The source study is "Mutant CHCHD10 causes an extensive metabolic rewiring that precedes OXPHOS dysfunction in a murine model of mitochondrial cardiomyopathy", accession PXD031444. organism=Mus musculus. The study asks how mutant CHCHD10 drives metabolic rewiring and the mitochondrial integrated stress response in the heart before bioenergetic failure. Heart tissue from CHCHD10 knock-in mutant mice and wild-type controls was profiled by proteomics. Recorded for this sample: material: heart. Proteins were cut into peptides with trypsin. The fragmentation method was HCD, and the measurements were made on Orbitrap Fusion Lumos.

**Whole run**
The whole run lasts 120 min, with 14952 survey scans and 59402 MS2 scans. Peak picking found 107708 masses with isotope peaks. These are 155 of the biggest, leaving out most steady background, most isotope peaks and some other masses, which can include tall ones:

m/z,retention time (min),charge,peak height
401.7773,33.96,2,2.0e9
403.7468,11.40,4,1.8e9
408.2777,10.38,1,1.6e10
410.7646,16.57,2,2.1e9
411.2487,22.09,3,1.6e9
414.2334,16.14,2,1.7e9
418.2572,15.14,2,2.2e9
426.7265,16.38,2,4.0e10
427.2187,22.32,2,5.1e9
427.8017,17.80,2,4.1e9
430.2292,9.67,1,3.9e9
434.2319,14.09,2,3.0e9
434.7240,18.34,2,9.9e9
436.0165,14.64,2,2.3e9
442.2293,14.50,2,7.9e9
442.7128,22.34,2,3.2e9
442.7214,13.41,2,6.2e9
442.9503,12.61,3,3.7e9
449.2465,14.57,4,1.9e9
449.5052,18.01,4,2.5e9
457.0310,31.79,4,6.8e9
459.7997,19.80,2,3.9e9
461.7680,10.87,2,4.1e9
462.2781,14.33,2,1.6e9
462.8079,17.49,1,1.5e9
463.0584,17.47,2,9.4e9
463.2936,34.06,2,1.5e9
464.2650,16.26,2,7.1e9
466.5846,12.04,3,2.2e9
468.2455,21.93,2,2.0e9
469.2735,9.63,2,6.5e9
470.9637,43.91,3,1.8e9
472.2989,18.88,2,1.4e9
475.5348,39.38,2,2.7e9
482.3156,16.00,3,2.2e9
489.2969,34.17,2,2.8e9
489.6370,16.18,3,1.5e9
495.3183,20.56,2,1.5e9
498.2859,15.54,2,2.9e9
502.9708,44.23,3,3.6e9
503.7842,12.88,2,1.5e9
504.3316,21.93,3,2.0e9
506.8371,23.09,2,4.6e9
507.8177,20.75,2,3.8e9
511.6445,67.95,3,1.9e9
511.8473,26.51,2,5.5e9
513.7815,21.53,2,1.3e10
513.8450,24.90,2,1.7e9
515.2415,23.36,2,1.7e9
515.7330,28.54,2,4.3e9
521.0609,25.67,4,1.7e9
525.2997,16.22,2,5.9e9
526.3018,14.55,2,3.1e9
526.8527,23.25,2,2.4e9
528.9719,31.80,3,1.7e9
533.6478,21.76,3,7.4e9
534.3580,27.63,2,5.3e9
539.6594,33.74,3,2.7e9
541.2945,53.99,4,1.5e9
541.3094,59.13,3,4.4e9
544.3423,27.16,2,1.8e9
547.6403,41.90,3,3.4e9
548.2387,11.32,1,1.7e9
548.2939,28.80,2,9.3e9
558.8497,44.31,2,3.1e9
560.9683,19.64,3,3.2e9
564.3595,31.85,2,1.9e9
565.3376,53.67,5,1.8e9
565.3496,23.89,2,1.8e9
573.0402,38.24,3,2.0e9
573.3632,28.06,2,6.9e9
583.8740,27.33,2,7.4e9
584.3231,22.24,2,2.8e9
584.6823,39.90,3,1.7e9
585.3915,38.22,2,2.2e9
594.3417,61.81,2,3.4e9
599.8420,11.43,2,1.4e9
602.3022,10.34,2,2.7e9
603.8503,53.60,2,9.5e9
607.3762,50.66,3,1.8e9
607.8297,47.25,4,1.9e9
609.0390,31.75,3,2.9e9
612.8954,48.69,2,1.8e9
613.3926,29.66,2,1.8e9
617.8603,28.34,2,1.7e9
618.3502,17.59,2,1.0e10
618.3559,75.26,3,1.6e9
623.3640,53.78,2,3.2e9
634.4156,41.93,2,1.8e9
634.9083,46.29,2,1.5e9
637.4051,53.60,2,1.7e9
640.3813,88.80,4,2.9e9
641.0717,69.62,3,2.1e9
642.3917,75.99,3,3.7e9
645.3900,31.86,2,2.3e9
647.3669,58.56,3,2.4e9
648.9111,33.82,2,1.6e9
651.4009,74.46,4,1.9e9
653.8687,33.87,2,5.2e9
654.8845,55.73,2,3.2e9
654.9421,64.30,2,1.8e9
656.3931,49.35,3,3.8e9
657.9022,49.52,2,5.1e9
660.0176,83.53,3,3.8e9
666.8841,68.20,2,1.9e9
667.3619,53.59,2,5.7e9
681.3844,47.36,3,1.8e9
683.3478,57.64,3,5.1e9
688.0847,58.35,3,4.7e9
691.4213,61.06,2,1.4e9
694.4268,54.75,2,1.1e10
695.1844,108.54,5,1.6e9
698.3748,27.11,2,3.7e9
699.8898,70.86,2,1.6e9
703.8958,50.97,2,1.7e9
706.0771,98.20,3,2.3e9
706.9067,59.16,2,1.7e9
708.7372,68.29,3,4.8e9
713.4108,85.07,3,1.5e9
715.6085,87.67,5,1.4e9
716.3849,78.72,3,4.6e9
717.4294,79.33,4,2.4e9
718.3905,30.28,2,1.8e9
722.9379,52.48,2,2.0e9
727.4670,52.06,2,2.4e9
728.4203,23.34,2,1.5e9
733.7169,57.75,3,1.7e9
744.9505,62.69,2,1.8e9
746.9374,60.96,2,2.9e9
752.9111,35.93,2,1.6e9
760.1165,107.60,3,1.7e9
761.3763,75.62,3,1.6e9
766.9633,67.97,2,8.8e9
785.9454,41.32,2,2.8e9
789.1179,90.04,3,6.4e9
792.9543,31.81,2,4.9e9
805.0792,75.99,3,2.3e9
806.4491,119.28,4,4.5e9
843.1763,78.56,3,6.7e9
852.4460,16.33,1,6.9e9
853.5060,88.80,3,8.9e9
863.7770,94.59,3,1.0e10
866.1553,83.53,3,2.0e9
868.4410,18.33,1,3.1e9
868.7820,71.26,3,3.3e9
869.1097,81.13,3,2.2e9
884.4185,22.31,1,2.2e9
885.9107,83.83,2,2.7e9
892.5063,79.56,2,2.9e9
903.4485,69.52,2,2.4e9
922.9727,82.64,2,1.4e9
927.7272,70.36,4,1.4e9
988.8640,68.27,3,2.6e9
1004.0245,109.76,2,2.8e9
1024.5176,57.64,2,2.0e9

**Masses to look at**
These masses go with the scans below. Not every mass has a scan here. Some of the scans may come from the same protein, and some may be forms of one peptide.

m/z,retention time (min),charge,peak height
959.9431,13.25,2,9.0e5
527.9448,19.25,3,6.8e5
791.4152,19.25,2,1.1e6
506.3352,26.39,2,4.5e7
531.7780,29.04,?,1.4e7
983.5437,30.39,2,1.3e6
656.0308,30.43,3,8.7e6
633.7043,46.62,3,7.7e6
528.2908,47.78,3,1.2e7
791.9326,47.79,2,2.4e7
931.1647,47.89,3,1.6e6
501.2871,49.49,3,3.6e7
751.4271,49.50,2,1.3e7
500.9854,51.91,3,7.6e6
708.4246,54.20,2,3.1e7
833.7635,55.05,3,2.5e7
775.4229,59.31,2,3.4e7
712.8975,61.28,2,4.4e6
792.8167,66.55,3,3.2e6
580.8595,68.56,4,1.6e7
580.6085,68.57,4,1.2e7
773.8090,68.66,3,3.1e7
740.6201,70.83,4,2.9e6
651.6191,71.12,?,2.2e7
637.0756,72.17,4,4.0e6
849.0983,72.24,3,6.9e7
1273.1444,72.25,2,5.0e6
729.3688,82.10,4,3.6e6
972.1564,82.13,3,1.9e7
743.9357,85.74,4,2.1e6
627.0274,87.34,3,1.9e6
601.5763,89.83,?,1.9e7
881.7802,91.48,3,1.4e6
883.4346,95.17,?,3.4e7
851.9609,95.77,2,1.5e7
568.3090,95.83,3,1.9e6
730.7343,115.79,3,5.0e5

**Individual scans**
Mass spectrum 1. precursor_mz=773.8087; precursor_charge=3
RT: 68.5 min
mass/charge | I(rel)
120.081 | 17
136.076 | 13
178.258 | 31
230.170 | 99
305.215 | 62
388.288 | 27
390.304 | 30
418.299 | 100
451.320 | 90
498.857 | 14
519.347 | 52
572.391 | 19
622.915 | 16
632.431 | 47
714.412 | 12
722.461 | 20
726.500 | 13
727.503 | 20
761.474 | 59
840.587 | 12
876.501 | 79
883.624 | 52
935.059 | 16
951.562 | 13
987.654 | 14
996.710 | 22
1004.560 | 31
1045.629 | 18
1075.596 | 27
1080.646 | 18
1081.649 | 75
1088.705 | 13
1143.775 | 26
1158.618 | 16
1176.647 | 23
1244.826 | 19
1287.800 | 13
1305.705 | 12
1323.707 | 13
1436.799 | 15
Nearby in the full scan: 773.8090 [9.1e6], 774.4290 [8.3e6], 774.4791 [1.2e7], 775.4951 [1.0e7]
Peak assignments:
- 451.320: y1
- 883.624: y2
- 996.710: y3
- 498.857: y3(2+)
- 1143.775: y4
- 572.391: y4(2+)
- 1244.826: y5
- 622.915: y5(2+)
- 722.461: y7(2+)
- 951.562: y11(2+)
- 418.299: b1
- 519.347: b2
- 632.431: b3
- 761.474: b4
- 876.501: b5
- 1004.560: b6
- 1075.596: b7
- 1176.647: b8
- 1323.707: b9
- 1436.799: b10
- 935.059: b11(2+)
- 1305.705: b9-H2O
- 390.304: a1
- 120.081: imm. F
- 305.215: tag ion
Ranking: {"[TMTpro]-LTLEDQATFIK[TMTpro]K[TMTpro]": "99%"}

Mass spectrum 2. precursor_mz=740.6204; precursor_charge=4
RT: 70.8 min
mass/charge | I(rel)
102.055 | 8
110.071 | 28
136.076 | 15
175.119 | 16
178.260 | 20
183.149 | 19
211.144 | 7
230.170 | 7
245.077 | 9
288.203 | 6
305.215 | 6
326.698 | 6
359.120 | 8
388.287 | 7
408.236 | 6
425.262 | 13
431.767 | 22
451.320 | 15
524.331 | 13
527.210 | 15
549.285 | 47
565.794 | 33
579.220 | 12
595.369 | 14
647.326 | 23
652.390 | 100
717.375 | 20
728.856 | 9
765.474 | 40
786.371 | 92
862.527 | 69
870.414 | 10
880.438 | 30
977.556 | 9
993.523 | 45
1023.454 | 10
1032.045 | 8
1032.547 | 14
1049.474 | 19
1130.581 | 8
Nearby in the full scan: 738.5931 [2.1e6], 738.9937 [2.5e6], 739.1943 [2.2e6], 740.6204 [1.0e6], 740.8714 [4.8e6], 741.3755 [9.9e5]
Peak assignments:
- 175.119: y1
- 288.203: y2
- 425.262: y3
- 524.331: y4
- 595.369: y5
- 652.390: y6
- 326.698: y6(2+)
- 765.474: y7
- 862.527: y8
- 431.767: y8(2+)
- 977.556: y9
- 549.285: b2
- 717.375: b4
- 880.438: b5
- 993.523: b6
- 1130.581: b7
- 565.794: b7(2+)
- 647.326: b8(2+)
- 728.856: b9(2+)
- 786.371: b10(2+)
- 870.414: b12(2+)
- 1049.474: b16(2+)
- 408.236: y3-NH3
- 183.149: int(PL-CO)
- 211.144: int(PL)
- 245.077: int(ED)
- 359.120: int(GGED)
- 527.210: int(PAGGED)
- 579.220: int(HYYD)
- 102.055: imm. E
- 110.071: imm. H
- 136.076: imm. Y
- 305.215: tag ion
Ranking: {"[TMTpro]-EDPAYLHYYDPAGGEDPLGAVHLR": "99%"}

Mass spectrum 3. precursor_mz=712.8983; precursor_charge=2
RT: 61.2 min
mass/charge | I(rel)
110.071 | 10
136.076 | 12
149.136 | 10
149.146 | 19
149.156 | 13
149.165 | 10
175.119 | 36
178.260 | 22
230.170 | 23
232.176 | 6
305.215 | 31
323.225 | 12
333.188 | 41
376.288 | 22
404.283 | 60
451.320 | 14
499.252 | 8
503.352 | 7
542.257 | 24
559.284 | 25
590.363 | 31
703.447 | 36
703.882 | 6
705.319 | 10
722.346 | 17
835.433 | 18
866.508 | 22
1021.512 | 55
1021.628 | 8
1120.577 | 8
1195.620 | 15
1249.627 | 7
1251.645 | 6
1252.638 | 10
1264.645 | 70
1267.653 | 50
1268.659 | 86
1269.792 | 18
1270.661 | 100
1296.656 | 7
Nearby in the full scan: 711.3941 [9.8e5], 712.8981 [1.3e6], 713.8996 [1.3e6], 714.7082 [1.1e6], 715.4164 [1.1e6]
Peak assignments:
- 175.119: y1
- 333.188: y3
- 559.284: y5
- 722.346: y6
- 835.433: y7
- 1021.512: y8
- 404.283: b1
- 590.363: b2
- 703.447: b3
- 866.508: b4
- 542.257: y5-NH3
- 705.319: y6-NH3
- 376.288: a1
- 136.076: imm. Y
- 305.215: tag ion
Ranking: {"[TMTpro]-VWIYPEGTR": "99%"}

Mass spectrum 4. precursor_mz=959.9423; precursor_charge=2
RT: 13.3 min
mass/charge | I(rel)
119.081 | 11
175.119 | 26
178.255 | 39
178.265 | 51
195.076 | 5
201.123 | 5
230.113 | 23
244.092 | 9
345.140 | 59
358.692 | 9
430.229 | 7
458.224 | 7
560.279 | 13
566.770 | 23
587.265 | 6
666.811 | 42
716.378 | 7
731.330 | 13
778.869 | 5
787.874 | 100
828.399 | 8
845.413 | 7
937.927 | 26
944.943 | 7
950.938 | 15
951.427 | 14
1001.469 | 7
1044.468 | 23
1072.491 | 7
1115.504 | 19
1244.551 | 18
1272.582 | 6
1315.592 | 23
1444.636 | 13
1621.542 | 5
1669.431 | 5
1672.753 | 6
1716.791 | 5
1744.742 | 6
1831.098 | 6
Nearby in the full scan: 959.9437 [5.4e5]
Peak assignments:
- 175.119: y1
- 560.279: y4
- 716.378: y5
- 845.413: y6
- 566.770: y9(2+)
- 666.811: y11(2+)
- 731.330: y12(2+)
- 787.874: y13(2+)
- 230.113: b2
- 345.140: b3
- 458.224: b4
- 587.265: b5
- 828.399: y6-NH3
- 1044.468: y8-NH3
- 1115.504: y9-NH3
- 1244.551: y10-NH3
- 1315.592: y11-NH3
- 1444.636: y12-NH3
- 778.869: y13-H2O(2+)
- 1672.753: y14-NH3
- 430.229: a4
- 950.938: prec-H2O(2+)
- 951.427: prec-NH3(2+)
- 244.092: int(QD)
Ranking: {"TQDIEAEASEERQQER": "99%"}

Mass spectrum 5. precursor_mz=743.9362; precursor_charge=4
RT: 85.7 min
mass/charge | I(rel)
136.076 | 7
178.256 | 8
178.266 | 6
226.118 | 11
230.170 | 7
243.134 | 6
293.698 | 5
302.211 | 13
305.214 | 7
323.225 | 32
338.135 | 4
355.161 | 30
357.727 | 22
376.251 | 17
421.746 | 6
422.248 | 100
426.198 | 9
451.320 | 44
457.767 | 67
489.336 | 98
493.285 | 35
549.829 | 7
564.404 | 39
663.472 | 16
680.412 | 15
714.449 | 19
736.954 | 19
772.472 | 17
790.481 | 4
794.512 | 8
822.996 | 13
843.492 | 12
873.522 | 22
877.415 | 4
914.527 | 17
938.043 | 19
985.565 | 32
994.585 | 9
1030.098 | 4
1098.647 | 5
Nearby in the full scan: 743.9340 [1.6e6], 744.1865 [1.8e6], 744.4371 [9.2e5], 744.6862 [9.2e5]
Peak assignments:
- 451.320: y1
- 938.043: y14(2+)
- 994.585: y15(2+)
- 1030.098: y16(2+)
- 914.527: b6
- 985.565: b7
- 1098.647: b8
- 136.076: imm. Y
- 305.214: tag ion
Ranking: {"[TMTpro]-PVNADLAILYAVVDGVPPARWK[TMTpro]": "30%", "[TMTpro]-FVVVSK[TMTpro]GDAHPEALPSHAAK[TMTpro]": "20%"}
The evidence is split between these peptides.

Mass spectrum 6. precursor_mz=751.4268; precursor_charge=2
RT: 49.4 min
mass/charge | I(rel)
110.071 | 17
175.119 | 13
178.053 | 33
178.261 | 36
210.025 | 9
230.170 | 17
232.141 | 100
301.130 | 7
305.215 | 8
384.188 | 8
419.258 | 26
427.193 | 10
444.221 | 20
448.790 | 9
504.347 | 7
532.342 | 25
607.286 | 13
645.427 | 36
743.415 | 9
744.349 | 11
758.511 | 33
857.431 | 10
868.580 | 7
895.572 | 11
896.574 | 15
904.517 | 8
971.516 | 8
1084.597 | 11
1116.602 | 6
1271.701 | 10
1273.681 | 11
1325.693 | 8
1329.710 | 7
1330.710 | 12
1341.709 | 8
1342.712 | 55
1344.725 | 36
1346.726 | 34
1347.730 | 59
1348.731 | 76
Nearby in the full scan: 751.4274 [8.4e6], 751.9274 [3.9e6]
Peak assignments:
- 175.119: y1
- 232.141: y2
- 444.221: y4
- 607.286: y5
- 744.349: y6
- 857.431: y7
- 419.258: b1
- 532.342: b2
- 645.427: b3
- 758.511: b4
- 895.572: b5
- 427.193: y4-NH3
- 504.347: a2
- 110.071: imm. H
- 305.215: tag ion
Ranking: {"[TMTpro]-NLLLHYPDGR": "99%"}

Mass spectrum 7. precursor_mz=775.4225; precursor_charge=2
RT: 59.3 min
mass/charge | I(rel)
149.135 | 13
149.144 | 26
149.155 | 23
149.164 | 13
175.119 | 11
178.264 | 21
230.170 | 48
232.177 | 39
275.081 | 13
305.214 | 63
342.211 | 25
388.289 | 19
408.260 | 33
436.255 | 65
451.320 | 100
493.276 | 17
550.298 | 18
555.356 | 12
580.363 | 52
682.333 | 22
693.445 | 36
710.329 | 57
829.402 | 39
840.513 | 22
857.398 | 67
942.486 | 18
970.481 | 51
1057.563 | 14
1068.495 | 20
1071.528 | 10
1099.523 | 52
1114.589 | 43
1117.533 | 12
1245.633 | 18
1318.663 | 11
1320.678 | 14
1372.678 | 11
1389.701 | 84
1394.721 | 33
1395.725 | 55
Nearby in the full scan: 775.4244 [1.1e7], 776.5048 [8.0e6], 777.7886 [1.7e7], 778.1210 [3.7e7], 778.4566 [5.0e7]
Peak assignments:
- 451.320: y1
- 580.363: y2
- 693.445: y3
- 840.513: y4
- 1057.563: y6
- 1114.589: y7
- 436.255: b1
- 493.276: b2
- 550.298: b3
- 710.329: b4
- 857.398: b5
- 970.481: b6
- 1099.523: b7
- 408.260: a1
- 682.333: a4
- 829.402: a5
- 942.486: a6
- 1071.528: a7
- 275.081: int(GGC[Carbamidomethyl])
- 305.214: tag ion
Ranking: {"[TMTpro]-MGGC[Carbamidomethyl]FLEK[TMTpro]": "99%"}

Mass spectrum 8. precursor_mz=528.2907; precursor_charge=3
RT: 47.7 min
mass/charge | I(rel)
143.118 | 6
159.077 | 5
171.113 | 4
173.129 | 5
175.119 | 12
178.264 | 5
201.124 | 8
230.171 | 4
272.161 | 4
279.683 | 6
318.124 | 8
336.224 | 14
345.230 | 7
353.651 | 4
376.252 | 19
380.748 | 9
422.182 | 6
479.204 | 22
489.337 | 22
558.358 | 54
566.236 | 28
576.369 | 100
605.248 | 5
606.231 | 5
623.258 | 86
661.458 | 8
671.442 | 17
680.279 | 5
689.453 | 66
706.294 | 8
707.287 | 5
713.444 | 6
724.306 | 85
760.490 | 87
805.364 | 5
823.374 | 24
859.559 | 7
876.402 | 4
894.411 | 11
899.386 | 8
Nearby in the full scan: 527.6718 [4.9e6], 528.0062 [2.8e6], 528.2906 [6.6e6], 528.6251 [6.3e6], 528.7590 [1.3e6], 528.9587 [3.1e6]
Peak assignments:
- 175.119: y1
- 422.182: y3
- 479.204: y4
- 566.236: y5
- 623.258: y6
- 724.306: y7
- 823.374: y8
- 894.411: y9
- 376.252: b1
- 489.337: b2
- 576.369: b3
- 689.453: b4
- 760.490: b5
- 859.559: b6
- 318.124: y2-NH3
- 605.248: y6-H2O
- 606.231: y6-NH3
- 706.294: y7-H2O
- 353.651: y7-H2O(2+)
- 805.364: y8-H2O
- 876.402: y9-H2O
- 558.358: b3-H2O
- 671.442: b4-H2O
- 661.458: a4
- 143.118: int(AV-CO)
- 159.077: int(TG)
- 171.113: int(AV)
- 173.129: int(LS-CO)
- 201.124: int(LS)
- 272.161: int(SIA)
Ranking: {"[TMTpro]-ALSIAVTGSGSC[Carbamidomethyl]R": "99%"}

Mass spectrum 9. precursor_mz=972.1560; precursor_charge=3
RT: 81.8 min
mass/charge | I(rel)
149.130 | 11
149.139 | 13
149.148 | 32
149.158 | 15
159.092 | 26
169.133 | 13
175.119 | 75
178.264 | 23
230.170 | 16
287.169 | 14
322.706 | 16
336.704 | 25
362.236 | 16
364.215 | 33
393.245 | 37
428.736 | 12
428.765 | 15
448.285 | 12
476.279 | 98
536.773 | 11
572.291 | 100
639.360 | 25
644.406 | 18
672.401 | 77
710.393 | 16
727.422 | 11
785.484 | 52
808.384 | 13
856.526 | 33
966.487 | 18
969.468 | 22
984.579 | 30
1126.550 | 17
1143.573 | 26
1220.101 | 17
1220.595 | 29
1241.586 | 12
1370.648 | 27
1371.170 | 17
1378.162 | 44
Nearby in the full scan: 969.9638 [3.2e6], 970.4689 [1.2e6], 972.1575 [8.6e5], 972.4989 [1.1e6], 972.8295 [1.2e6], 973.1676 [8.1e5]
Peak assignments:
- 175.119: y1
- 727.422: y6
- 364.215: y6(2+)
- 428.736: y7(2+)
- 536.773: y9(2+)
- 1143.573: y10
- 572.291: y10(2+)
- 808.384: y14(2+)
- 1220.101: y21(2+)
- 362.236: b1
- 476.279: b2
- 672.401: b4
- 785.484: b5
- 856.526: b6
- 984.579: b7
- 639.360: y5-NH3
- 710.393: y6-NH3
- 1126.550: y10-NH3
- 1241.586: y11-NH3
- 448.285: a2
- 644.406: a4
- 966.487: prec-NH3(3+)
- 159.092: imm. W
- 1220.595: y21(2+) isotope
Ranking: {"[TMTpro]-GNPVIAQWEEVEDASEEAPLRDR": "99%"}

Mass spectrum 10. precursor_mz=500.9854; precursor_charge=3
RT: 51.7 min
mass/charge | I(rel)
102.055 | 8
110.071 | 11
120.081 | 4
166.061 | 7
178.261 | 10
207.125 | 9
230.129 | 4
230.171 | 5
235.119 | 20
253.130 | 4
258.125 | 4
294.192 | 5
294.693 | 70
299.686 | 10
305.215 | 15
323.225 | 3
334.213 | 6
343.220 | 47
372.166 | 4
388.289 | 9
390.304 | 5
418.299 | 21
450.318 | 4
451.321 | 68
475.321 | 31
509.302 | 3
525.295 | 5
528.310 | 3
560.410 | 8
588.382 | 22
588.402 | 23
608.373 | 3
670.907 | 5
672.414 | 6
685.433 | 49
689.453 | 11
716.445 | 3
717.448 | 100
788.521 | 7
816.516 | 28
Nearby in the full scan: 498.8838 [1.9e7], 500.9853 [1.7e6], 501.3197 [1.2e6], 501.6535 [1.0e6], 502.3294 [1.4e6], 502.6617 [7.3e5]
Peak assignments:
- 451.321: y1
- 588.382: y2
- 294.693: y2(2+)
- 685.433: y3
- 343.220: y3(2+)
- 418.299: b1
- 475.321: b2
- 588.402: b3
- 717.448: b4
- 816.516: b5
- 390.304: a1
- 560.410: a3
- 689.453: a4
- 788.521: a5
- 207.125: int(PH-CO)
- 235.119: int(PH)
- 102.055: imm. E
- 110.071: imm. H
- 305.215: tag ion
Ranking: {"[TMTpro]-IGIEVPHK[TMTpro]": "99%"}

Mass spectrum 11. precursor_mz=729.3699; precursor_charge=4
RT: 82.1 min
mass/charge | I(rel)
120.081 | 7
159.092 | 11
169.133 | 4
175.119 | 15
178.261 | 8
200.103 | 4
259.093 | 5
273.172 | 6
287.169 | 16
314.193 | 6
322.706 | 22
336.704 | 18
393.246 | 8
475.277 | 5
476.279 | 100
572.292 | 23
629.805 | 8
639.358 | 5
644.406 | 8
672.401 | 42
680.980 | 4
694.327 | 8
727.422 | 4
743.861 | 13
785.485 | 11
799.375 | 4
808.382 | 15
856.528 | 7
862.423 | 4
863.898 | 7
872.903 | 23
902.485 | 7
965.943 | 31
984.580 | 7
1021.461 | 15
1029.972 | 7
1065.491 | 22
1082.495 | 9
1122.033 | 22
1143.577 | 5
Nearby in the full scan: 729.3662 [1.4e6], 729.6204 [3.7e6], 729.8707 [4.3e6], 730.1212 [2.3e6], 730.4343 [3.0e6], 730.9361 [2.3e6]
The same neutral mass as scan 9, in a different charge state and at about the same time. Recurring here: scan 9's b5, b6, b7, y1, y6, y10, y10(2+) and y14(2+).
Peak assignments:
- 175.119: y1
- 727.422: y6
- 1143.577: y10
- 572.292: y10(2+)
- 629.805: y11(2+)
- 694.327: y12(2+)
- 743.861: y13(2+)
- 808.382: y14(2+)
- 872.903: y15(2+)
- 965.943: y16(2+)
- 1029.972: y17(2+)
- 1065.491: y18(2+)
- 1122.033: y19(2+)
- 476.279: b2
- 672.401: b4
- 785.485: b5
- 856.528: b6
- 984.580: b7
- 639.358: y5-NH3
- 799.375: y14-H2O(2+)
- 863.898: y15-H2O(2+)
- 1021.461: y17-NH3(2+)
- 644.406: a4
- 200.103: int(AQ)
- 259.093: int(EE)
- 159.092: imm. W
Ranking: {"[TMTpro]-GNPVIAQWEEVEDASEEAPLRDR": "99%"}

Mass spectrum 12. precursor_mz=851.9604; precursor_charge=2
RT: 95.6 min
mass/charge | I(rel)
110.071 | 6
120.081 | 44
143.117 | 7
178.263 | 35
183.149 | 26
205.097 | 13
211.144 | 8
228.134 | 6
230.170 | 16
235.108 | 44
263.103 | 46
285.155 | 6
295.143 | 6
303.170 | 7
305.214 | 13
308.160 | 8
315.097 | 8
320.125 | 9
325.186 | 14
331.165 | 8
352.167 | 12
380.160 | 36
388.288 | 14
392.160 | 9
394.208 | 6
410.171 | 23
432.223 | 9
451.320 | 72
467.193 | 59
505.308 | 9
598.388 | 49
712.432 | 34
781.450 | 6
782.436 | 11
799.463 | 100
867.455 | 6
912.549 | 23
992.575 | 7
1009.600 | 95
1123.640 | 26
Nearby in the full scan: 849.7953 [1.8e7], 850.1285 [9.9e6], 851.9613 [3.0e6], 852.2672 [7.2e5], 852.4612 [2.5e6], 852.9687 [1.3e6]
Peak assignments:
- 451.320: y1
- 598.388: y2
- 712.432: y3
- 799.463: y4
- 912.549: y5
- 1009.600: y6
- 505.308: y6(2+)
- 1123.640: y7
- 263.103: b2
- 410.171: b3
- 467.193: b4
- 781.450: y4-H2O
- 782.436: y4-NH3
- 992.575: y6-NH3
- 392.160: b3-H2O
- 235.108: a2
- 183.149: int(PI-CO)
- 205.097: int(FG)
- 211.144: int(PI)
- 228.134: int(IN)
- 285.155: int(GIN)
- 295.143: int(FF)
- 325.186: int(INP)
- 352.167: int(FFG)
- 432.223: int(FGIN)
- 120.081: imm. F
- 305.214: tag ion
Ranking: {"DFFGINPISNFK[TMTpro]": "99%"}

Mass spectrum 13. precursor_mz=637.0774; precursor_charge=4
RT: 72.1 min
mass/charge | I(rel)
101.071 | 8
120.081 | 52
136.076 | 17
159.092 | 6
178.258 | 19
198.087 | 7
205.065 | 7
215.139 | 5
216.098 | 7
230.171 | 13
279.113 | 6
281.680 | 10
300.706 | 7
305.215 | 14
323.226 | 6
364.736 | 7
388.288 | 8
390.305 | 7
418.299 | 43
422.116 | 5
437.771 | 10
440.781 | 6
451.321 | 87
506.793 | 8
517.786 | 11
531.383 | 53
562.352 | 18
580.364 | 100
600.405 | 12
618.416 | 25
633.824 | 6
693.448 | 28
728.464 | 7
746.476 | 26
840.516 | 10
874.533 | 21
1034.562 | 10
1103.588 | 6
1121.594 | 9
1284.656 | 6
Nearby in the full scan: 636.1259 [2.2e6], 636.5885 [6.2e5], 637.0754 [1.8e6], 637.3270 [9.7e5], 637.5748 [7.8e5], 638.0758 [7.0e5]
Compared with scan 7, the neutral mass is about 995.45 Da heavier. Shared peaks include that scan's y1, y2, y3 and y4.
Peak assignments:
- 451.321: y1
- 580.364: y2
- 693.448: y3
- 840.516: y4
- 418.299: b1
- 531.383: b2
- 618.416: b3
- 746.476: b4
- 874.533: b5
- 1034.562: b6
- 1121.594: b7
- 1284.656: b8
- 562.352: y2-H2O
- 281.680: y2-H2O(2+)
- 600.405: b3-H2O
- 728.464: b4-H2O
- 1103.588: b7-H2O
- 390.305: a1
- 198.087: int(SQ-H2O)
- 205.065: int(M[Oxidation]G)
- 216.098: int(SQ)
- 422.116: int(M[Oxidation]GGC[Carbamidomethyl])
- 101.071: imm. Q
- 120.081: imm. F
- 136.076: imm. Y
- 305.215: tag ion
Ranking: {"[TMTpro]-LLSQQC[Carbamidomethyl]SYM[Oxidation]GGC[Carbamidomethyl]FLEK[TMTpro]": "99%"}

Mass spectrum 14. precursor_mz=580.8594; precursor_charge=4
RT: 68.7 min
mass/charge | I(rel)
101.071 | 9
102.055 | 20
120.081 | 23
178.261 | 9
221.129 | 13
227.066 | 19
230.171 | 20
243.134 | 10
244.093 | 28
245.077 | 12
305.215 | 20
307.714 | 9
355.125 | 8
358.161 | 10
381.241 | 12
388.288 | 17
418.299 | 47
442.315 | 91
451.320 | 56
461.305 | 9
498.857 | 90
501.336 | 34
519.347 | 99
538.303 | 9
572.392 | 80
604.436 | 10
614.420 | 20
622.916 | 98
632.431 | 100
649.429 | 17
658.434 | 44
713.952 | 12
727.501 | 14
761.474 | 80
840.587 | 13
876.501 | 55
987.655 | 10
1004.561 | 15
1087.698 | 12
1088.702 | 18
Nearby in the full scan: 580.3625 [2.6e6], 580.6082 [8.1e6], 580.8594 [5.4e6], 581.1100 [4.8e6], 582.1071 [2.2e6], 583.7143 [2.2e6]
Peak assignments:
- 451.320: y1
- 442.315: y2(2+)
- 498.857: y3(2+)
- 572.392: y4(2+)
- 622.916: y5(2+)
- 658.434: y6(2+)
- 418.299: b1
- 519.347: b2
- 632.431: b3
- 761.474: b4
- 876.501: b5
- 1004.561: b6
- 649.429: y6-H2O(2+)
- 713.952: y7-NH3(2+)
- 501.336: b2-H2O
- 614.420: b3-H2O
- 604.436: a3
- 227.066: int(ED-H2O)
- 243.134: int(LE)
- 244.093: int(DQ)
- 245.077: int(ED)
- 358.161: int(LED)
- 101.071: imm. Q
- 102.055: imm. E
- 120.081: imm. F
- 305.215: tag ion
Ranking: {"[TMTpro]-LTLEDQATFIK[TMTpro]K[TMTpro] via the M+1 peak": "99%"}

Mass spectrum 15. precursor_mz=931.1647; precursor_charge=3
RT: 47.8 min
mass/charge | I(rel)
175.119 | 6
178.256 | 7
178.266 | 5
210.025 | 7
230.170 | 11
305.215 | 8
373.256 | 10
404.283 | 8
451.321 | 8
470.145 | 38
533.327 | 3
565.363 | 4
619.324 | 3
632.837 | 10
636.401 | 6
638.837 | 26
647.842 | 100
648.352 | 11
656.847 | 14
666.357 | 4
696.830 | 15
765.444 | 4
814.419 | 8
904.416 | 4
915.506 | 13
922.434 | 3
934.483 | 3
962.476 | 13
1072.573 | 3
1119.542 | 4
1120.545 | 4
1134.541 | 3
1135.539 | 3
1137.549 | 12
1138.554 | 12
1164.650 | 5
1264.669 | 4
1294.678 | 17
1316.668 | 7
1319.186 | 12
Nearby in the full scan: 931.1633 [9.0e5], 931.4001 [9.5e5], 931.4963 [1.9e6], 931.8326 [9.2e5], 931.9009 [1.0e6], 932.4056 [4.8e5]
Peak assignments:
- 451.321: y1
- 565.363: y2
- 636.401: y3
- 765.444: y4
- 1164.650: y9
- 915.506: y15(2+)
- 1072.573: y18(2+)
- 404.283: b1
- 533.327: b2
- 648.352: b3
- 962.476: b6
- 656.847: b9(2+)
- 814.419: b12(2+)
- 1294.678: b9-H2O
- 647.842: b9-H2O(2+)
- 934.483: a6
- 666.357: int(PRPSLD)
- 305.215: tag ion
Ranking: {"[TMTpro]-VEDQGEPRPSLDAGSAIEANK[TMTpro]": "99%"}

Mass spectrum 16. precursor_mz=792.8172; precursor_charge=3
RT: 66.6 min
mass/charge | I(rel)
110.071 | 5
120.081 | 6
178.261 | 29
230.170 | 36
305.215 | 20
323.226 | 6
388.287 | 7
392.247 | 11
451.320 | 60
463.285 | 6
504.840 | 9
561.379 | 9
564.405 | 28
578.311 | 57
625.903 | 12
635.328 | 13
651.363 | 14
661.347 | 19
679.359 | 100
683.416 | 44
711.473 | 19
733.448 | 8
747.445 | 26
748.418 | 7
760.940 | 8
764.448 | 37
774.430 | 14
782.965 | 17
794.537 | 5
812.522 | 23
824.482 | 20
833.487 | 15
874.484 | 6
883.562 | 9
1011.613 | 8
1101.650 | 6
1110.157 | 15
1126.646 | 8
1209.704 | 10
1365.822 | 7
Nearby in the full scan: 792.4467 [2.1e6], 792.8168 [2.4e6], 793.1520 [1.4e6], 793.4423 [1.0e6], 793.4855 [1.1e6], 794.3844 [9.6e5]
Peak assignments:
- 451.320: y1
- 564.405: y2
- 711.473: y3
- 812.522: y4
- 883.562: y5
- 1011.613: y6
- 1126.646: y7
- 794.537: b2
- 504.840: b4(2+)
- 561.379: b5(2+)
- 625.903: b6(2+)
- 1365.822: b7
- 683.416: b7(2+)
- 747.445: b8(2+)
- 782.965: b9(2+)
- 833.487: b10(2+)
- 824.482: b10-H2O(2+)
- 120.081: imm. F
- 305.215: tag ion
Ranking: {"[TMTpro]-GK[TMTpro]LTLEDQATFIK[TMTpro]": "99%"}

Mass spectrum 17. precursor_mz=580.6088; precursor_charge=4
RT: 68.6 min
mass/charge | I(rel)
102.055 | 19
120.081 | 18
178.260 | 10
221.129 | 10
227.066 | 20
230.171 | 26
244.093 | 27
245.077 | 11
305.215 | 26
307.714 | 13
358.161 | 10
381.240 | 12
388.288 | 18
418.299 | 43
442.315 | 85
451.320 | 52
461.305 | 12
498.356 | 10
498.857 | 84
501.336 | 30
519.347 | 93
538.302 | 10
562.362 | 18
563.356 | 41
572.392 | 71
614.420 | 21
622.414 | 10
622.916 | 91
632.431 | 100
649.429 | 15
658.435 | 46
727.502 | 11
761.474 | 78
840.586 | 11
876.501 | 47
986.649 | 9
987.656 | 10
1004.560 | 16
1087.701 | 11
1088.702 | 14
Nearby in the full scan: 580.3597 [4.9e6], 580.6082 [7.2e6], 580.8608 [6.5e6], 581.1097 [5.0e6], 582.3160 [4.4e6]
Same neutral mass as scan 1, at another charge and at about the same time. Recurring here: that scan's b3, b4, b5, b6, y1, y3(2+), y4(2+) and y5(2+).
Peak assignments:
- 451.320: y1
- 442.315: y2(2+)
- 498.857: y3(2+)
- 572.392: y4(2+)
- 622.916: y5(2+)
- 658.435: y6(2+)
- 418.299: b1
- 519.347: b2
- 632.431: b3
- 761.474: b4
- 876.501: b5
- 1004.560: b6
- 649.429: y6-H2O(2+)
- 501.336: b2-H2O
- 614.420: b3-H2O
- 227.066: int(ED-H2O)
- 244.093: int(DQ)
- 245.077: int(ED)
- 358.161: int(LED)
- 102.055: imm. E
- 120.081: imm. F
- 305.215: tag ion
Ranking: {"[TMTpro]-LTLEDQATFIK[TMTpro]K[TMTpro]": "99%"}

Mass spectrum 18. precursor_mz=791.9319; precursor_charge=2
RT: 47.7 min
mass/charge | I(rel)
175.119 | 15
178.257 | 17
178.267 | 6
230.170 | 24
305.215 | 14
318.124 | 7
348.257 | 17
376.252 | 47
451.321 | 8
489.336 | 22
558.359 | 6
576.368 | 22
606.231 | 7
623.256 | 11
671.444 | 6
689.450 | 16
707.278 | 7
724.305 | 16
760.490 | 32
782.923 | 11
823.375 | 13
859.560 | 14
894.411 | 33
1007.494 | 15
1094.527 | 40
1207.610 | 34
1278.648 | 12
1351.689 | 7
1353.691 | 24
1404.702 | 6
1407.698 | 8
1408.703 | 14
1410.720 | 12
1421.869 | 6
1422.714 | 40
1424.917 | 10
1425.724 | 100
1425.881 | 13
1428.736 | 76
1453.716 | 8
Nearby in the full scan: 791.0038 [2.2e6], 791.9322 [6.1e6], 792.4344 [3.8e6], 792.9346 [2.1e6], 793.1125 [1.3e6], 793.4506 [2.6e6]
The same neutral mass as scan 8, in a different charge state and at about the same time. The peaks in common include that scan's b4, b5, b6, y1, y6, y7, y8 and y9.
Peak assignments:
- 175.119: y1
- 623.256: y6
- 724.305: y7
- 823.375: y8
- 894.411: y9
- 1007.494: y10
- 1094.527: y11
- 1207.610: y12
- 376.252: b1
- 489.336: b2
- 576.368: b3
- 689.450: b4
- 760.490: b5
- 859.560: b6
- 318.124: y2-NH3
- 606.231: y6-NH3
- 707.278: y7-NH3
- 558.359: b3-H2O
- 671.444: b4-H2O
- 348.257: a1
- 782.923: prec-H2O(2+)
- 305.215: tag ion
Ranking: {"[TMTpro]-ALSIAVTGSGSC[Carbamidomethyl]R": "99%"}

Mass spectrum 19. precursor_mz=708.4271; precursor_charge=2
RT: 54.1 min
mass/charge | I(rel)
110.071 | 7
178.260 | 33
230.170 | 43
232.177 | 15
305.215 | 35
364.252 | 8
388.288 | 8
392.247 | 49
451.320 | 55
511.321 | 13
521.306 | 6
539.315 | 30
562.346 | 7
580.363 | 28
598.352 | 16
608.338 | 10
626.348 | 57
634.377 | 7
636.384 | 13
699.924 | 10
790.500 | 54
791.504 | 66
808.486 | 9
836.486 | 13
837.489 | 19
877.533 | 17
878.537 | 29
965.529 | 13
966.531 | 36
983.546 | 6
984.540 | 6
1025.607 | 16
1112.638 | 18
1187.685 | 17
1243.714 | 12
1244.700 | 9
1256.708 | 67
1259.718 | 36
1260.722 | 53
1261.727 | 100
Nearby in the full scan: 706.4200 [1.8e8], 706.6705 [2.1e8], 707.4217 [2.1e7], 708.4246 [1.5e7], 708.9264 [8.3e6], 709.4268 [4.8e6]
Peak assignments:
- 451.320: y1
- 580.363: y2
- 790.500: y4
- 877.533: y5
- 392.247: b1
- 539.315: b2
- 626.348: b3
- 836.486: b5
- 965.529: b6
- 521.306: b2-H2O
- 608.338: b3-H2O
- 364.252: a1
- 511.321: a2
- 598.352: a3
- 808.486: a5
- 305.215: tag ion
Ranking: {"[TMTpro]-SFSPLEK[TMTpro]": "99%"}

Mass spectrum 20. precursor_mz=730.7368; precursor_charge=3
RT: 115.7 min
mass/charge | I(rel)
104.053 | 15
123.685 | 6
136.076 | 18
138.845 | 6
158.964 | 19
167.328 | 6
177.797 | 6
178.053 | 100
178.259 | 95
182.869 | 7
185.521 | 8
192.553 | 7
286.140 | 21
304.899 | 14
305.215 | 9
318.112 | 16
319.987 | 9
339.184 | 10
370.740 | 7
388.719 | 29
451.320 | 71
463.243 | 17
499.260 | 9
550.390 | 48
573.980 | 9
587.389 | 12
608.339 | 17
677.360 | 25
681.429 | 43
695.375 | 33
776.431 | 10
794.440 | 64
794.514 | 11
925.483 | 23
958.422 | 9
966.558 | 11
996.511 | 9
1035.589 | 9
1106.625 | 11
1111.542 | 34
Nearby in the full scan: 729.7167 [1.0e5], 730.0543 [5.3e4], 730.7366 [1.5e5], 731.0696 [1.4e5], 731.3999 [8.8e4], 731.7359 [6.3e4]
Peak assignments:
- 451.320: y1
- 550.390: y2
- 681.429: y3
- 794.514: y4
- 966.558: y6
- 608.339: b3
- 695.375: b4
- 794.440: b5
- 925.483: b6
- 996.511: b7
- 1111.542: b8
- 677.360: b4-H2O
- 776.431: b5-H2O
- 286.140: int(DLG)
- 318.112: int(MAD)
- 104.053: imm. M
- 305.215: tag ion
Ranking: {"[TMTpro]-TAMSVMADLGDLMVK[TMTpro]": "99%"}

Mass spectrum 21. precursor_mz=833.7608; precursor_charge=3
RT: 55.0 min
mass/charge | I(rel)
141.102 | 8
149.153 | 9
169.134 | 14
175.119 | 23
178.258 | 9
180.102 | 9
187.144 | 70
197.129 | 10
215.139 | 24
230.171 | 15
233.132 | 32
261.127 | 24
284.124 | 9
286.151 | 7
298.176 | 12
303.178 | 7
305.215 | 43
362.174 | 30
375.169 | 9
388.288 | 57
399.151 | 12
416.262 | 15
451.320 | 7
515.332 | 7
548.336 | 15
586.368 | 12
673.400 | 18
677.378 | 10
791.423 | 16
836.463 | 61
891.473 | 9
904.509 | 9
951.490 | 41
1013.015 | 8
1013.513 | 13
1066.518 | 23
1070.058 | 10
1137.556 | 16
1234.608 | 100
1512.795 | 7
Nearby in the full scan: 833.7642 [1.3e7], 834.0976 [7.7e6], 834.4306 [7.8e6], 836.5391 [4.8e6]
Peak assignments:
- 175.119: y1
- 303.178: y2
- 416.262: y3
- 515.332: y4
- 586.368: y5
- 673.400: y6
- 836.463: y7
- 951.490: y8
- 1066.518: y9
- 1137.556: y10
- 1234.608: y11
- 891.473: y13(2+)
- 1013.015: y15(2+)
- 215.139: b2
- 362.174: b3
- 286.151: y2-NH3
- 197.129: b2-H2O
- 298.176: b3-CH4SO
- 187.144: a2
- 233.132: int(LM[Oxidation]-CO)
- 261.127: int(LM[Oxidation])
- 284.124: int(PAD)
- 375.169: int(M[Oxidation]LN)
- 399.151: int(PADD)
- 548.336: int(DK[TMTpro])
- 677.378: int(EDK[TMTpro])
- 791.423: int(NEDK[TMTpro])
- 305.215: tag ion
- 1013.513: y15(2+) isotope
Ranking: {"TLM[Oxidation]LNEDK[TMTpro]PADDYSAVLQR": "99%"}

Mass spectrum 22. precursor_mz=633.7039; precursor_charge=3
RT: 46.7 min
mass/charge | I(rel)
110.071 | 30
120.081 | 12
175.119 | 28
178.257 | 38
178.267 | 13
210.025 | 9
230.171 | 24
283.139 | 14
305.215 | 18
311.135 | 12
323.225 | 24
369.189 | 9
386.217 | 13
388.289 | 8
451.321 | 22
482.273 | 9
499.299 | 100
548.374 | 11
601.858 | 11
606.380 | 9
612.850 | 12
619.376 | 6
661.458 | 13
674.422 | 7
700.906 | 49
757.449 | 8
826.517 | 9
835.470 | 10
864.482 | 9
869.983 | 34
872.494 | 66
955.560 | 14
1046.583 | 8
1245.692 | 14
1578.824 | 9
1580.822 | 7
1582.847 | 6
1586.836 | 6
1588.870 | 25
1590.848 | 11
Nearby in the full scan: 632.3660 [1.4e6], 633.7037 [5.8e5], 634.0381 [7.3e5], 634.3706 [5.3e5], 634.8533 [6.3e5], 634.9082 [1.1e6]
Peak assignments:
- 175.119: y1
- 386.217: y3
- 499.299: y4
- 619.376: b3
- 700.906: b7(2+)
- 757.449: b8(2+)
- 369.189: y3-NH3
- 482.273: y4-NH3
- 120.081: imm. F
- 305.215: tag ion
Ranking: {"[TMTpro]-TNVSK[TMTpro]FDLPNR": "75%"}

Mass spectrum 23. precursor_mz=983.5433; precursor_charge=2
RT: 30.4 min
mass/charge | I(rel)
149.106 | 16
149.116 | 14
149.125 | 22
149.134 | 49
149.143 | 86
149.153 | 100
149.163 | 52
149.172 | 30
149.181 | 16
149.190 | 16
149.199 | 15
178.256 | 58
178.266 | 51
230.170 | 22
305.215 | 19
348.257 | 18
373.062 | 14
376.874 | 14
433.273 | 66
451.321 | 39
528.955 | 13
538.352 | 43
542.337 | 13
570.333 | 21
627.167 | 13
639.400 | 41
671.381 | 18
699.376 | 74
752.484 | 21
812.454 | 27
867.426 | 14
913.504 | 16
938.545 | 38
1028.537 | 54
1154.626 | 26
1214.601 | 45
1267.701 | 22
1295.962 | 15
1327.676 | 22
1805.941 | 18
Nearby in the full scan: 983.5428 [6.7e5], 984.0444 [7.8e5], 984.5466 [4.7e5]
Peak assignments:
- 451.321: y1
- 538.352: y2
- 639.400: y3
- 752.484: y4
- 938.545: y6
- 1154.626: y8
- 1267.701: y9
- 433.273: b1
- 570.333: b2
- 699.376: b3
- 812.454: b4
- 913.504: b5
- 1028.537: b6
- 1214.601: b8
- 1327.676: b9
- 542.337: a2
- 671.381: a3
- 305.215: tag ion
Ranking: {"[TMTpro]-QHEITDGEITSK[TMTpro]": "99%"}

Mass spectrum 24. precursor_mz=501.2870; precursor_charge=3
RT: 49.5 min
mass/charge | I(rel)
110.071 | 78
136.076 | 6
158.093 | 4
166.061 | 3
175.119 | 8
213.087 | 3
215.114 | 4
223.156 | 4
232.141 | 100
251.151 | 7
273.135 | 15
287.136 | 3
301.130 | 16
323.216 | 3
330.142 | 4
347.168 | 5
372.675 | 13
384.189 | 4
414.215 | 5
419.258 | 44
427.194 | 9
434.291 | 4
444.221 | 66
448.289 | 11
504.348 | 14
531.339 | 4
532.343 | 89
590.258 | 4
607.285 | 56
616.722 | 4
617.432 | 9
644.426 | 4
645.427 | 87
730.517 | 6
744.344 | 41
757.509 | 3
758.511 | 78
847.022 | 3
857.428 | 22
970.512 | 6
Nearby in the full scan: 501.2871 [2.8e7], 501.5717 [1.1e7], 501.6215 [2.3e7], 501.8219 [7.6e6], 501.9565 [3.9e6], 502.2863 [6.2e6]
Same neutral mass as scan 6, at another charge and at about the same time. Shared peaks include that scan's b3, b4, y1, y2, y4, y5, y6 and y7.
Peak assignments:
- 175.119: y1
- 232.141: y2
- 347.168: y3
- 444.221: y4
- 607.285: y5
- 744.344: y6
- 372.675: y6(2+)
- 857.428: y7
- 970.512: y8
- 419.258: b1
- 532.343: b2
- 645.427: b3
- 758.511: b4
- 448.289: b5(2+)
- 158.093: y1-NH3
- 215.114: y2-NH3
- 330.142: y3-NH3
- 427.194: y4-NH3
- 590.258: y5-NH3
- 504.348: a2
- 617.432: a3
- 730.517: a4
- 213.087: int(PD)
- 223.156: int(LH-CO)
- 251.151: int(LH)
- 273.135: int(HY-CO)
- 301.130: int(HY)
- 414.215: int(LHY)
- 110.071: imm. H
- 136.076: imm. Y
Ranking: {"[TMTpro]-NLLLHYPDGR": "99%"}

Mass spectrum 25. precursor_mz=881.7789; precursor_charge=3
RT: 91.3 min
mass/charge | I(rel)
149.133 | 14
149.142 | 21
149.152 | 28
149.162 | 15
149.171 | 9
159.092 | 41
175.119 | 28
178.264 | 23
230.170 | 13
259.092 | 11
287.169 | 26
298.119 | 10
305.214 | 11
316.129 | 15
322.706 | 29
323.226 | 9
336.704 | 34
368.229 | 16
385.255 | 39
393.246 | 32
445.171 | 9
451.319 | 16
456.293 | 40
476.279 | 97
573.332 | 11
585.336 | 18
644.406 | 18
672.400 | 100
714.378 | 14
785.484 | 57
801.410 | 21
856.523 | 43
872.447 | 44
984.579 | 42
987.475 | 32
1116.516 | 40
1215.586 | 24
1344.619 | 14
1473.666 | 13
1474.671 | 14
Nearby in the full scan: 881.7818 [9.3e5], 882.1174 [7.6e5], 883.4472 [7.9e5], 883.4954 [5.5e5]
Relative to scan 9, the neutral mass is about 271.13 Da lighter. Shared peaks include scan 9's b2, b4, b5, b6, b7 and y1. Moved by the same mass: that scan's y6 to 456.293 (y4 here), y10 to 872.447 (y8 here).
Peak assignments:
- 175.119: y1
- 385.255: y3
- 456.293: y4
- 585.336: y5
- 714.378: y6
- 801.410: y7
- 872.447: y8
- 987.475: y9
- 1116.516: y10
- 1215.586: y11
- 1344.619: y12
- 1473.666: y13
- 476.279: b2
- 573.332: b3
- 672.400: b4
- 785.484: b5
- 856.523: b6
- 984.579: b7
- 368.229: y3-NH3
- 644.406: a4
- 259.092: int(EE)
- 298.119: int(WE-H2O)
- 316.129: int(WE)
- 445.171: int(WEE)
- 159.092: imm. W
- 305.214: tag ion
- 1474.671: y13 isotope
Ranking: {"[TMTpro]-GNPVIAQWEEVEDASEEAPLR": "99%"}

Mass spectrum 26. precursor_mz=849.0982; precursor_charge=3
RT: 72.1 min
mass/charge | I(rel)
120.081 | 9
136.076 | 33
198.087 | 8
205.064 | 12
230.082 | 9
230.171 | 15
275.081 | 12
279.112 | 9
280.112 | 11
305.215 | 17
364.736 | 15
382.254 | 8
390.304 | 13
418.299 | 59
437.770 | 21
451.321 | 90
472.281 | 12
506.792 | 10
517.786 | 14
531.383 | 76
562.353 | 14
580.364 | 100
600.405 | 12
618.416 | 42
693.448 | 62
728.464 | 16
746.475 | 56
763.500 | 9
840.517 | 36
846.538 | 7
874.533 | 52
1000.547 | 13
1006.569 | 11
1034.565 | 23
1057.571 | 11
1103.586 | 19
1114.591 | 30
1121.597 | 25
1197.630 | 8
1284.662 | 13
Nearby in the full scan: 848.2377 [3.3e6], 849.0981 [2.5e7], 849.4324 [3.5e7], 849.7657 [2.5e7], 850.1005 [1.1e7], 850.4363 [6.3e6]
Same neutral mass as scan 13, at another charge and at about the same time. Recurring here: that scan's b5, b6, b7, b8, y1, y2, y3 and y4.
Peak assignments:
- 451.321: y1
- 580.364: y2
- 693.448: y3
- 840.517: y4
- 1000.547: y5
- 1057.571: y6
- 1114.591: y7
- 418.299: b1
- 531.383: b2
- 618.416: b3
- 746.475: b4
- 874.533: b5
- 1034.565: b6
- 1121.597: b7
- 1284.662: b8
- 562.353: y2-H2O
- 1197.630: y8-CH4SO
- 600.405: b3-H2O
- 728.464: b4-H2O
- 1103.586: b7-H2O
- 390.304: a1
- 846.538: a5
- 1006.569: a6
- 205.064: int(M[Oxidation]G)
- 275.081: int(GGC[Carbamidomethyl])
- 120.081: imm. F
- 136.076: imm. Y
- 305.215: tag ion
Ranking: {"[TMTpro]-LLSQQC[Carbamidomethyl]SYM[Oxidation]GGC[Carbamidomethyl]FLEK[TMTpro]": "99%"}

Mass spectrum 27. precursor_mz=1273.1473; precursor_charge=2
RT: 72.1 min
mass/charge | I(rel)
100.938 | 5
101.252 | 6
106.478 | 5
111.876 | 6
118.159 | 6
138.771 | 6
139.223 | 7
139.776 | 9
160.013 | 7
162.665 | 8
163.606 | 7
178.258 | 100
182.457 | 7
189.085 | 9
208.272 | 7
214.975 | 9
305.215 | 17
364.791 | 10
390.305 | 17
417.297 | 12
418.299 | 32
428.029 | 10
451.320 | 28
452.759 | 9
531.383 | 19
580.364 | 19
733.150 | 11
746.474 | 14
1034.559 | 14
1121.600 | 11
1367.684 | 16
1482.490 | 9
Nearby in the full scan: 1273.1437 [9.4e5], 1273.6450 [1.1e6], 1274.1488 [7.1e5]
Same neutral mass as scan 13, at another charge and at about the same time. Shared peaks include that scan's b1, b2, b4, b6, b7, y1 and y2.
Peak assignments:
- 451.320: y1
- 580.364: y2
- 418.299: b1
- 531.383: b2
- 746.474: b4
- 1034.559: b6
- 1121.600: b7
- 390.305: a1
- 305.215: tag ion
Ranking: {"[TMTpro]-LLSQQC[Carbamidomethyl]SYM[Oxidation]GGC[Carbamidomethyl]FLEK[TMTpro]": "90%"}

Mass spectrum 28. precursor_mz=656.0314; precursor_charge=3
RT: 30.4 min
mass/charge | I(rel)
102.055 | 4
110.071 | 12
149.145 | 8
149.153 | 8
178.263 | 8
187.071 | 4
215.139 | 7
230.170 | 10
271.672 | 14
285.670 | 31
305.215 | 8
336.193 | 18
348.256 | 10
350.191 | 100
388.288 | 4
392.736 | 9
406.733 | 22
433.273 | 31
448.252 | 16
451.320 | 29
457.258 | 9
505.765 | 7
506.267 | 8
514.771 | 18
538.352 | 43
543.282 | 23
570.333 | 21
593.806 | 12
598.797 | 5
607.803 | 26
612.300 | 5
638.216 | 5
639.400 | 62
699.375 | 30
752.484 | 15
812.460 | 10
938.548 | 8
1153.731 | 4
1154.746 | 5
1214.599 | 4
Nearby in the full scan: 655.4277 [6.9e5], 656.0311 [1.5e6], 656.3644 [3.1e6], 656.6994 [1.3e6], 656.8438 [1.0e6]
Same neutral mass as scan 23, in a different charge state and at about the same time. Shared peaks include that scan's b3, b4, b8, y1, y2, y3, y4 and y6.
Peak assignments:
- 451.320: y1
- 538.352: y2
- 639.400: y3
- 752.484: y4
- 938.548: y6
- 433.273: b1
- 570.333: b2
- 285.670: b2(2+)
- 699.375: b3
- 350.191: b3(2+)
- 812.460: b4
- 406.733: b4(2+)
- 457.258: b5(2+)
- 514.771: b6(2+)
- 543.282: b7(2+)
- 1214.599: b8
- 607.803: b8(2+)
- 448.252: b5-H2O(2+)
- 505.765: b6-H2O(2+)
- 598.797: b8-H2O(2+)
- 187.071: int(GE)
- 215.139: int(IT)
- 102.055: imm. E
- 110.071: imm. H
- 305.215: tag ion
- 506.267: b6-H2O(2+) isotope
Ranking: {"[TMTpro]-QHEITDGEITSK[TMTpro]": "99%"}

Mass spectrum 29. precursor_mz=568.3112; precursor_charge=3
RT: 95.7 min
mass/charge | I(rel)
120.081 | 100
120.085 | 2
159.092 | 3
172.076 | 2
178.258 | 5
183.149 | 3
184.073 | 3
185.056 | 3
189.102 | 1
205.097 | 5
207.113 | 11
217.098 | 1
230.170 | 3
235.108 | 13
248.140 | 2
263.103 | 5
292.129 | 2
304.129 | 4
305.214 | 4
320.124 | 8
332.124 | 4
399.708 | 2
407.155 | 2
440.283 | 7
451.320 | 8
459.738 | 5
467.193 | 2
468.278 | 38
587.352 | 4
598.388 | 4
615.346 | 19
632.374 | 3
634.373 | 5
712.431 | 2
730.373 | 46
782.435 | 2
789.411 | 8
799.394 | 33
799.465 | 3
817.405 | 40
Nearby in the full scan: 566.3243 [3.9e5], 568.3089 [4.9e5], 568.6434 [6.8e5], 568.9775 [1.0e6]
Same neutral mass as scan 12, in a different charge state and at about the same time. Shared peaks include scan 12's b2, b4, y1, y2, y3 and y4.
Peak assignments:
- 451.320: y1
- 598.388: y2
- 712.431: y3
- 799.465: y4
- 263.103: b2
- 467.193: b4
- 782.435: y4-NH3
- 235.108: a2
- 120.081: imm. F
- 305.214: tag ion
Ranking: {"DFFGINPISNFK[TMTpro]": "80%"}

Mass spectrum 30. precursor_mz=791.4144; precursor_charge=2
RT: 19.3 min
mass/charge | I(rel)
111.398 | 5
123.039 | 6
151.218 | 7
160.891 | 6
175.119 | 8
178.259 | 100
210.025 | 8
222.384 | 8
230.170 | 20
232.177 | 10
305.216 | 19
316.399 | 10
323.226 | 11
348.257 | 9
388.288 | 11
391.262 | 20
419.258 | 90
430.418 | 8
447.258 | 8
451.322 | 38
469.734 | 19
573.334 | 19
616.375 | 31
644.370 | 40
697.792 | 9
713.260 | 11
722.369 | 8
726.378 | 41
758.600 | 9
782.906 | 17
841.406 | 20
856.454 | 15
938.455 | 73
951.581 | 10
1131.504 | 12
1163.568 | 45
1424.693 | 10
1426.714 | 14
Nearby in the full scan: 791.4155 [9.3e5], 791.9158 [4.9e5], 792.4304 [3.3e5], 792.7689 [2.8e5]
Peak assignments:
- 451.322: y1
- 726.378: y3
- 841.406: y4
- 938.455: y5
- 469.734: y5(2+)
- 1163.568: y8
- 419.258: b1
- 573.334: b3
- 644.370: b4
- 856.454: b6
- 1131.504: b8
- 391.262: a1
- 616.375: a4
- 782.906: prec-NH3(2+)
- 305.216: tag ion
Ranking: {"[TMTpro]-NPGAPN[Deamidated]C[Carbamidomethyl]DK[TMTpro]": "99%"}

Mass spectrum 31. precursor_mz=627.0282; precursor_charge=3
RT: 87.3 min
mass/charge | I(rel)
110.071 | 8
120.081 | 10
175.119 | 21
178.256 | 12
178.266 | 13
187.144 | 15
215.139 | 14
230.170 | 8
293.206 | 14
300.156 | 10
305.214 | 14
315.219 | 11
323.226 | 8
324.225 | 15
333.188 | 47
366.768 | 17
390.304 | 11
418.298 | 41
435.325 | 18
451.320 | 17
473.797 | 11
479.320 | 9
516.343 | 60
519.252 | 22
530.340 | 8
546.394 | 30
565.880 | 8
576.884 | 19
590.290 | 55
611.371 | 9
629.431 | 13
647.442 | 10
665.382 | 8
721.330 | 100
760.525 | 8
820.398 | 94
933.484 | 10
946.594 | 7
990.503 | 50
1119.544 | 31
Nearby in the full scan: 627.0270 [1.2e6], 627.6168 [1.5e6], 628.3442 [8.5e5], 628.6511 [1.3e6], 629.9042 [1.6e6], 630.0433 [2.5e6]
Peak assignments:
- 175.119: y1
- 333.188: y3
- 519.252: y5
- 590.290: y6
- 721.330: y7
- 820.398: y8
- 933.484: y9
- 990.503: y10
- 1119.544: y11
- 546.394: b2
- 647.442: b3
- 324.225: b3(2+)
- 760.525: b4
- 946.594: b6
- 473.797: b6(2+)
- 530.340: b7(2+)
- 629.431: b3-H2O
- 315.219: b3-H2O(2+)
- 187.144: int(TI-CO)
- 215.139: int(TI)
- 300.156: int(IEG)
- 305.214: tag ion
Ranking: {"LK[TMTpro]TIEGIVMAADSAR": "99%"}

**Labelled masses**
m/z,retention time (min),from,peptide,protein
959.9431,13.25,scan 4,TQDIEAEASEERQQER,Srl
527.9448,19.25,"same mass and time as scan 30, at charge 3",[TMTpro]-NPGAPN[Deamidated]C[Carbamidomethyl]DK[TMTpro],Srl (or a close relative)
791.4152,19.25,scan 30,[TMTpro]-NPGAPN[Deamidated]C[Carbamidomethyl]DK[TMTpro],Srl (or a close relative)
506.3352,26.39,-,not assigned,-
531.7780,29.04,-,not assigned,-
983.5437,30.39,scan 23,[TMTpro]-QHEITDGEITSK[TMTpro],Srl (or a close relative)
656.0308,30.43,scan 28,[TMTpro]-QHEITDGEITSK[TMTpro],Srl (or a close relative)
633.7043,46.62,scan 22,[TMTpro]-TNVSK[TMTpro]FDLPNR (uncertain),"Srl (or a close relative), if the peptide is right"
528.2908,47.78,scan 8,[TMTpro]-ALSIAVTGSGSC[Carbamidomethyl]R,Dag1
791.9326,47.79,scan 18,[TMTpro]-ALSIAVTGSGSC[Carbamidomethyl]R,Dag1
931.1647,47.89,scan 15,[TMTpro]-VEDQGEPRPSLDAGSAIEANK[TMTpro],Srl
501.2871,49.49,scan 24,[TMTpro]-NLLLHYPDGR,Srl
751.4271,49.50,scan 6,[TMTpro]-NLLLHYPDGR,Srl
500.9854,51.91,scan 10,[TMTpro]-IGIEVPHK[TMTpro],Srl (or a close relative)
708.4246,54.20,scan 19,[TMTpro]-SFSPLEK[TMTpro],Srl (or a close relative)
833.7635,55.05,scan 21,TLM[Oxidation]LNEDK[TMTpro]PADDYSAVLQR,Srl (or a close relative)
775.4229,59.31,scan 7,[TMTpro]-MGGC[Carbamidomethyl]FLEK[TMTpro],Srl (or a close relative)
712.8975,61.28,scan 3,[TMTpro]-VWIYPEGTR,Agpat2
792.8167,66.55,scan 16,[TMTpro]-GK[TMTpro]LTLEDQATFIK[TMTpro],Dag1
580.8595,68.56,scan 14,[TMTpro]-LTLEDQATFIK[TMTpro]K[TMTpro] via the M+1 peak,Dag1
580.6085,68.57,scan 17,[TMTpro]-LTLEDQATFIK[TMTpro]K[TMTpro],Dag1
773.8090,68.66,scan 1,[TMTpro]-LTLEDQATFIK[TMTpro]K[TMTpro],Dag1
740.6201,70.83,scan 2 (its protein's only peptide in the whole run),[TMTpro]-EDPAYLHYYDPAGGEDPLGAVHLR,Plek (rests on one peptide)
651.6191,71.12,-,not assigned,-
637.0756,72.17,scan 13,[TMTpro]-LLSQQC[Carbamidomethyl]SYM[Oxidation]GGC[Carbamidomethyl]FLEK[TMTpro],Srl (or a close relative)
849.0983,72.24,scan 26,[TMTpro]-LLSQQC[Carbamidomethyl]SYM[Oxidation]GGC[Carbamidomethyl]FLEK[TMTpro],Srl (or a close relative)
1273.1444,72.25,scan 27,[TMTpro]-LLSQQC[Carbamidomethyl]SYM[Oxidation]GGC[Carbamidomethyl]FLEK[TMTpro],Srl (or a close relative)
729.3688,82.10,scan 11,[TMTpro]-GNPVIAQWEEVEDASEEAPLRDR,Srl
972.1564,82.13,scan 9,[TMTpro]-GNPVIAQWEEVEDASEEAPLRDR,Srl
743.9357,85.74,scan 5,[TMTpro]-PVNADLAILYAVVDGVPPARWK[TMTpro] (only a guess),-
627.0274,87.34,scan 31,LK[TMTpro]TIEGIVMAADSAR,Srl (or a close relative)
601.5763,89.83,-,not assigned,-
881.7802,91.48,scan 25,[TMTpro]-GNPVIAQWEEVEDASEEAPLR,Srl
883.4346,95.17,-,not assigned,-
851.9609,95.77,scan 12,DFFGINPISNFK[TMTpro],Srl (or a close relative)
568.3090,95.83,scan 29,DFFGINPISNFK[TMTpro] (uncertain),"Srl (or a close relative), if the peptide is right"
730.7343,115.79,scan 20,[TMTpro]-TAMSVMADLGDLMVK[TMTpro],Agpat2

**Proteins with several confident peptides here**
- Scans 1, 8, 14, 16, 17 and 18: 3 peptides of Dystroglycan 1 (Dag1, Q62165). These scans cover residues 700-712 and 779-792 of its 893 residues.
- Scans 3 and 20: 2 peptides of 1-acyl-sn-glycerol-3-phosphate acyltransferase beta (Agpat2, Q8K3K7). These scans cover residues 148-162 and 167-175 of its 278 residues.
- Scans 4, 6, 7, 9, 10, 11, 12, 13, 15, 19, 21, 23, 24, 25, 26, 27, 28, 30 and 31: 14 peptides of Isoform 2 of Sarcalumenin (Srl, Q7TQ48-1). These scans cover residues 65-74, 308-328, 434-472, 478-496, 519-530, 580-601, 611-618, 840-867 and 888-896 of its 910 residues. 9 of the peptides could also come from a close relative. Scans 22 and 29 may belong here too.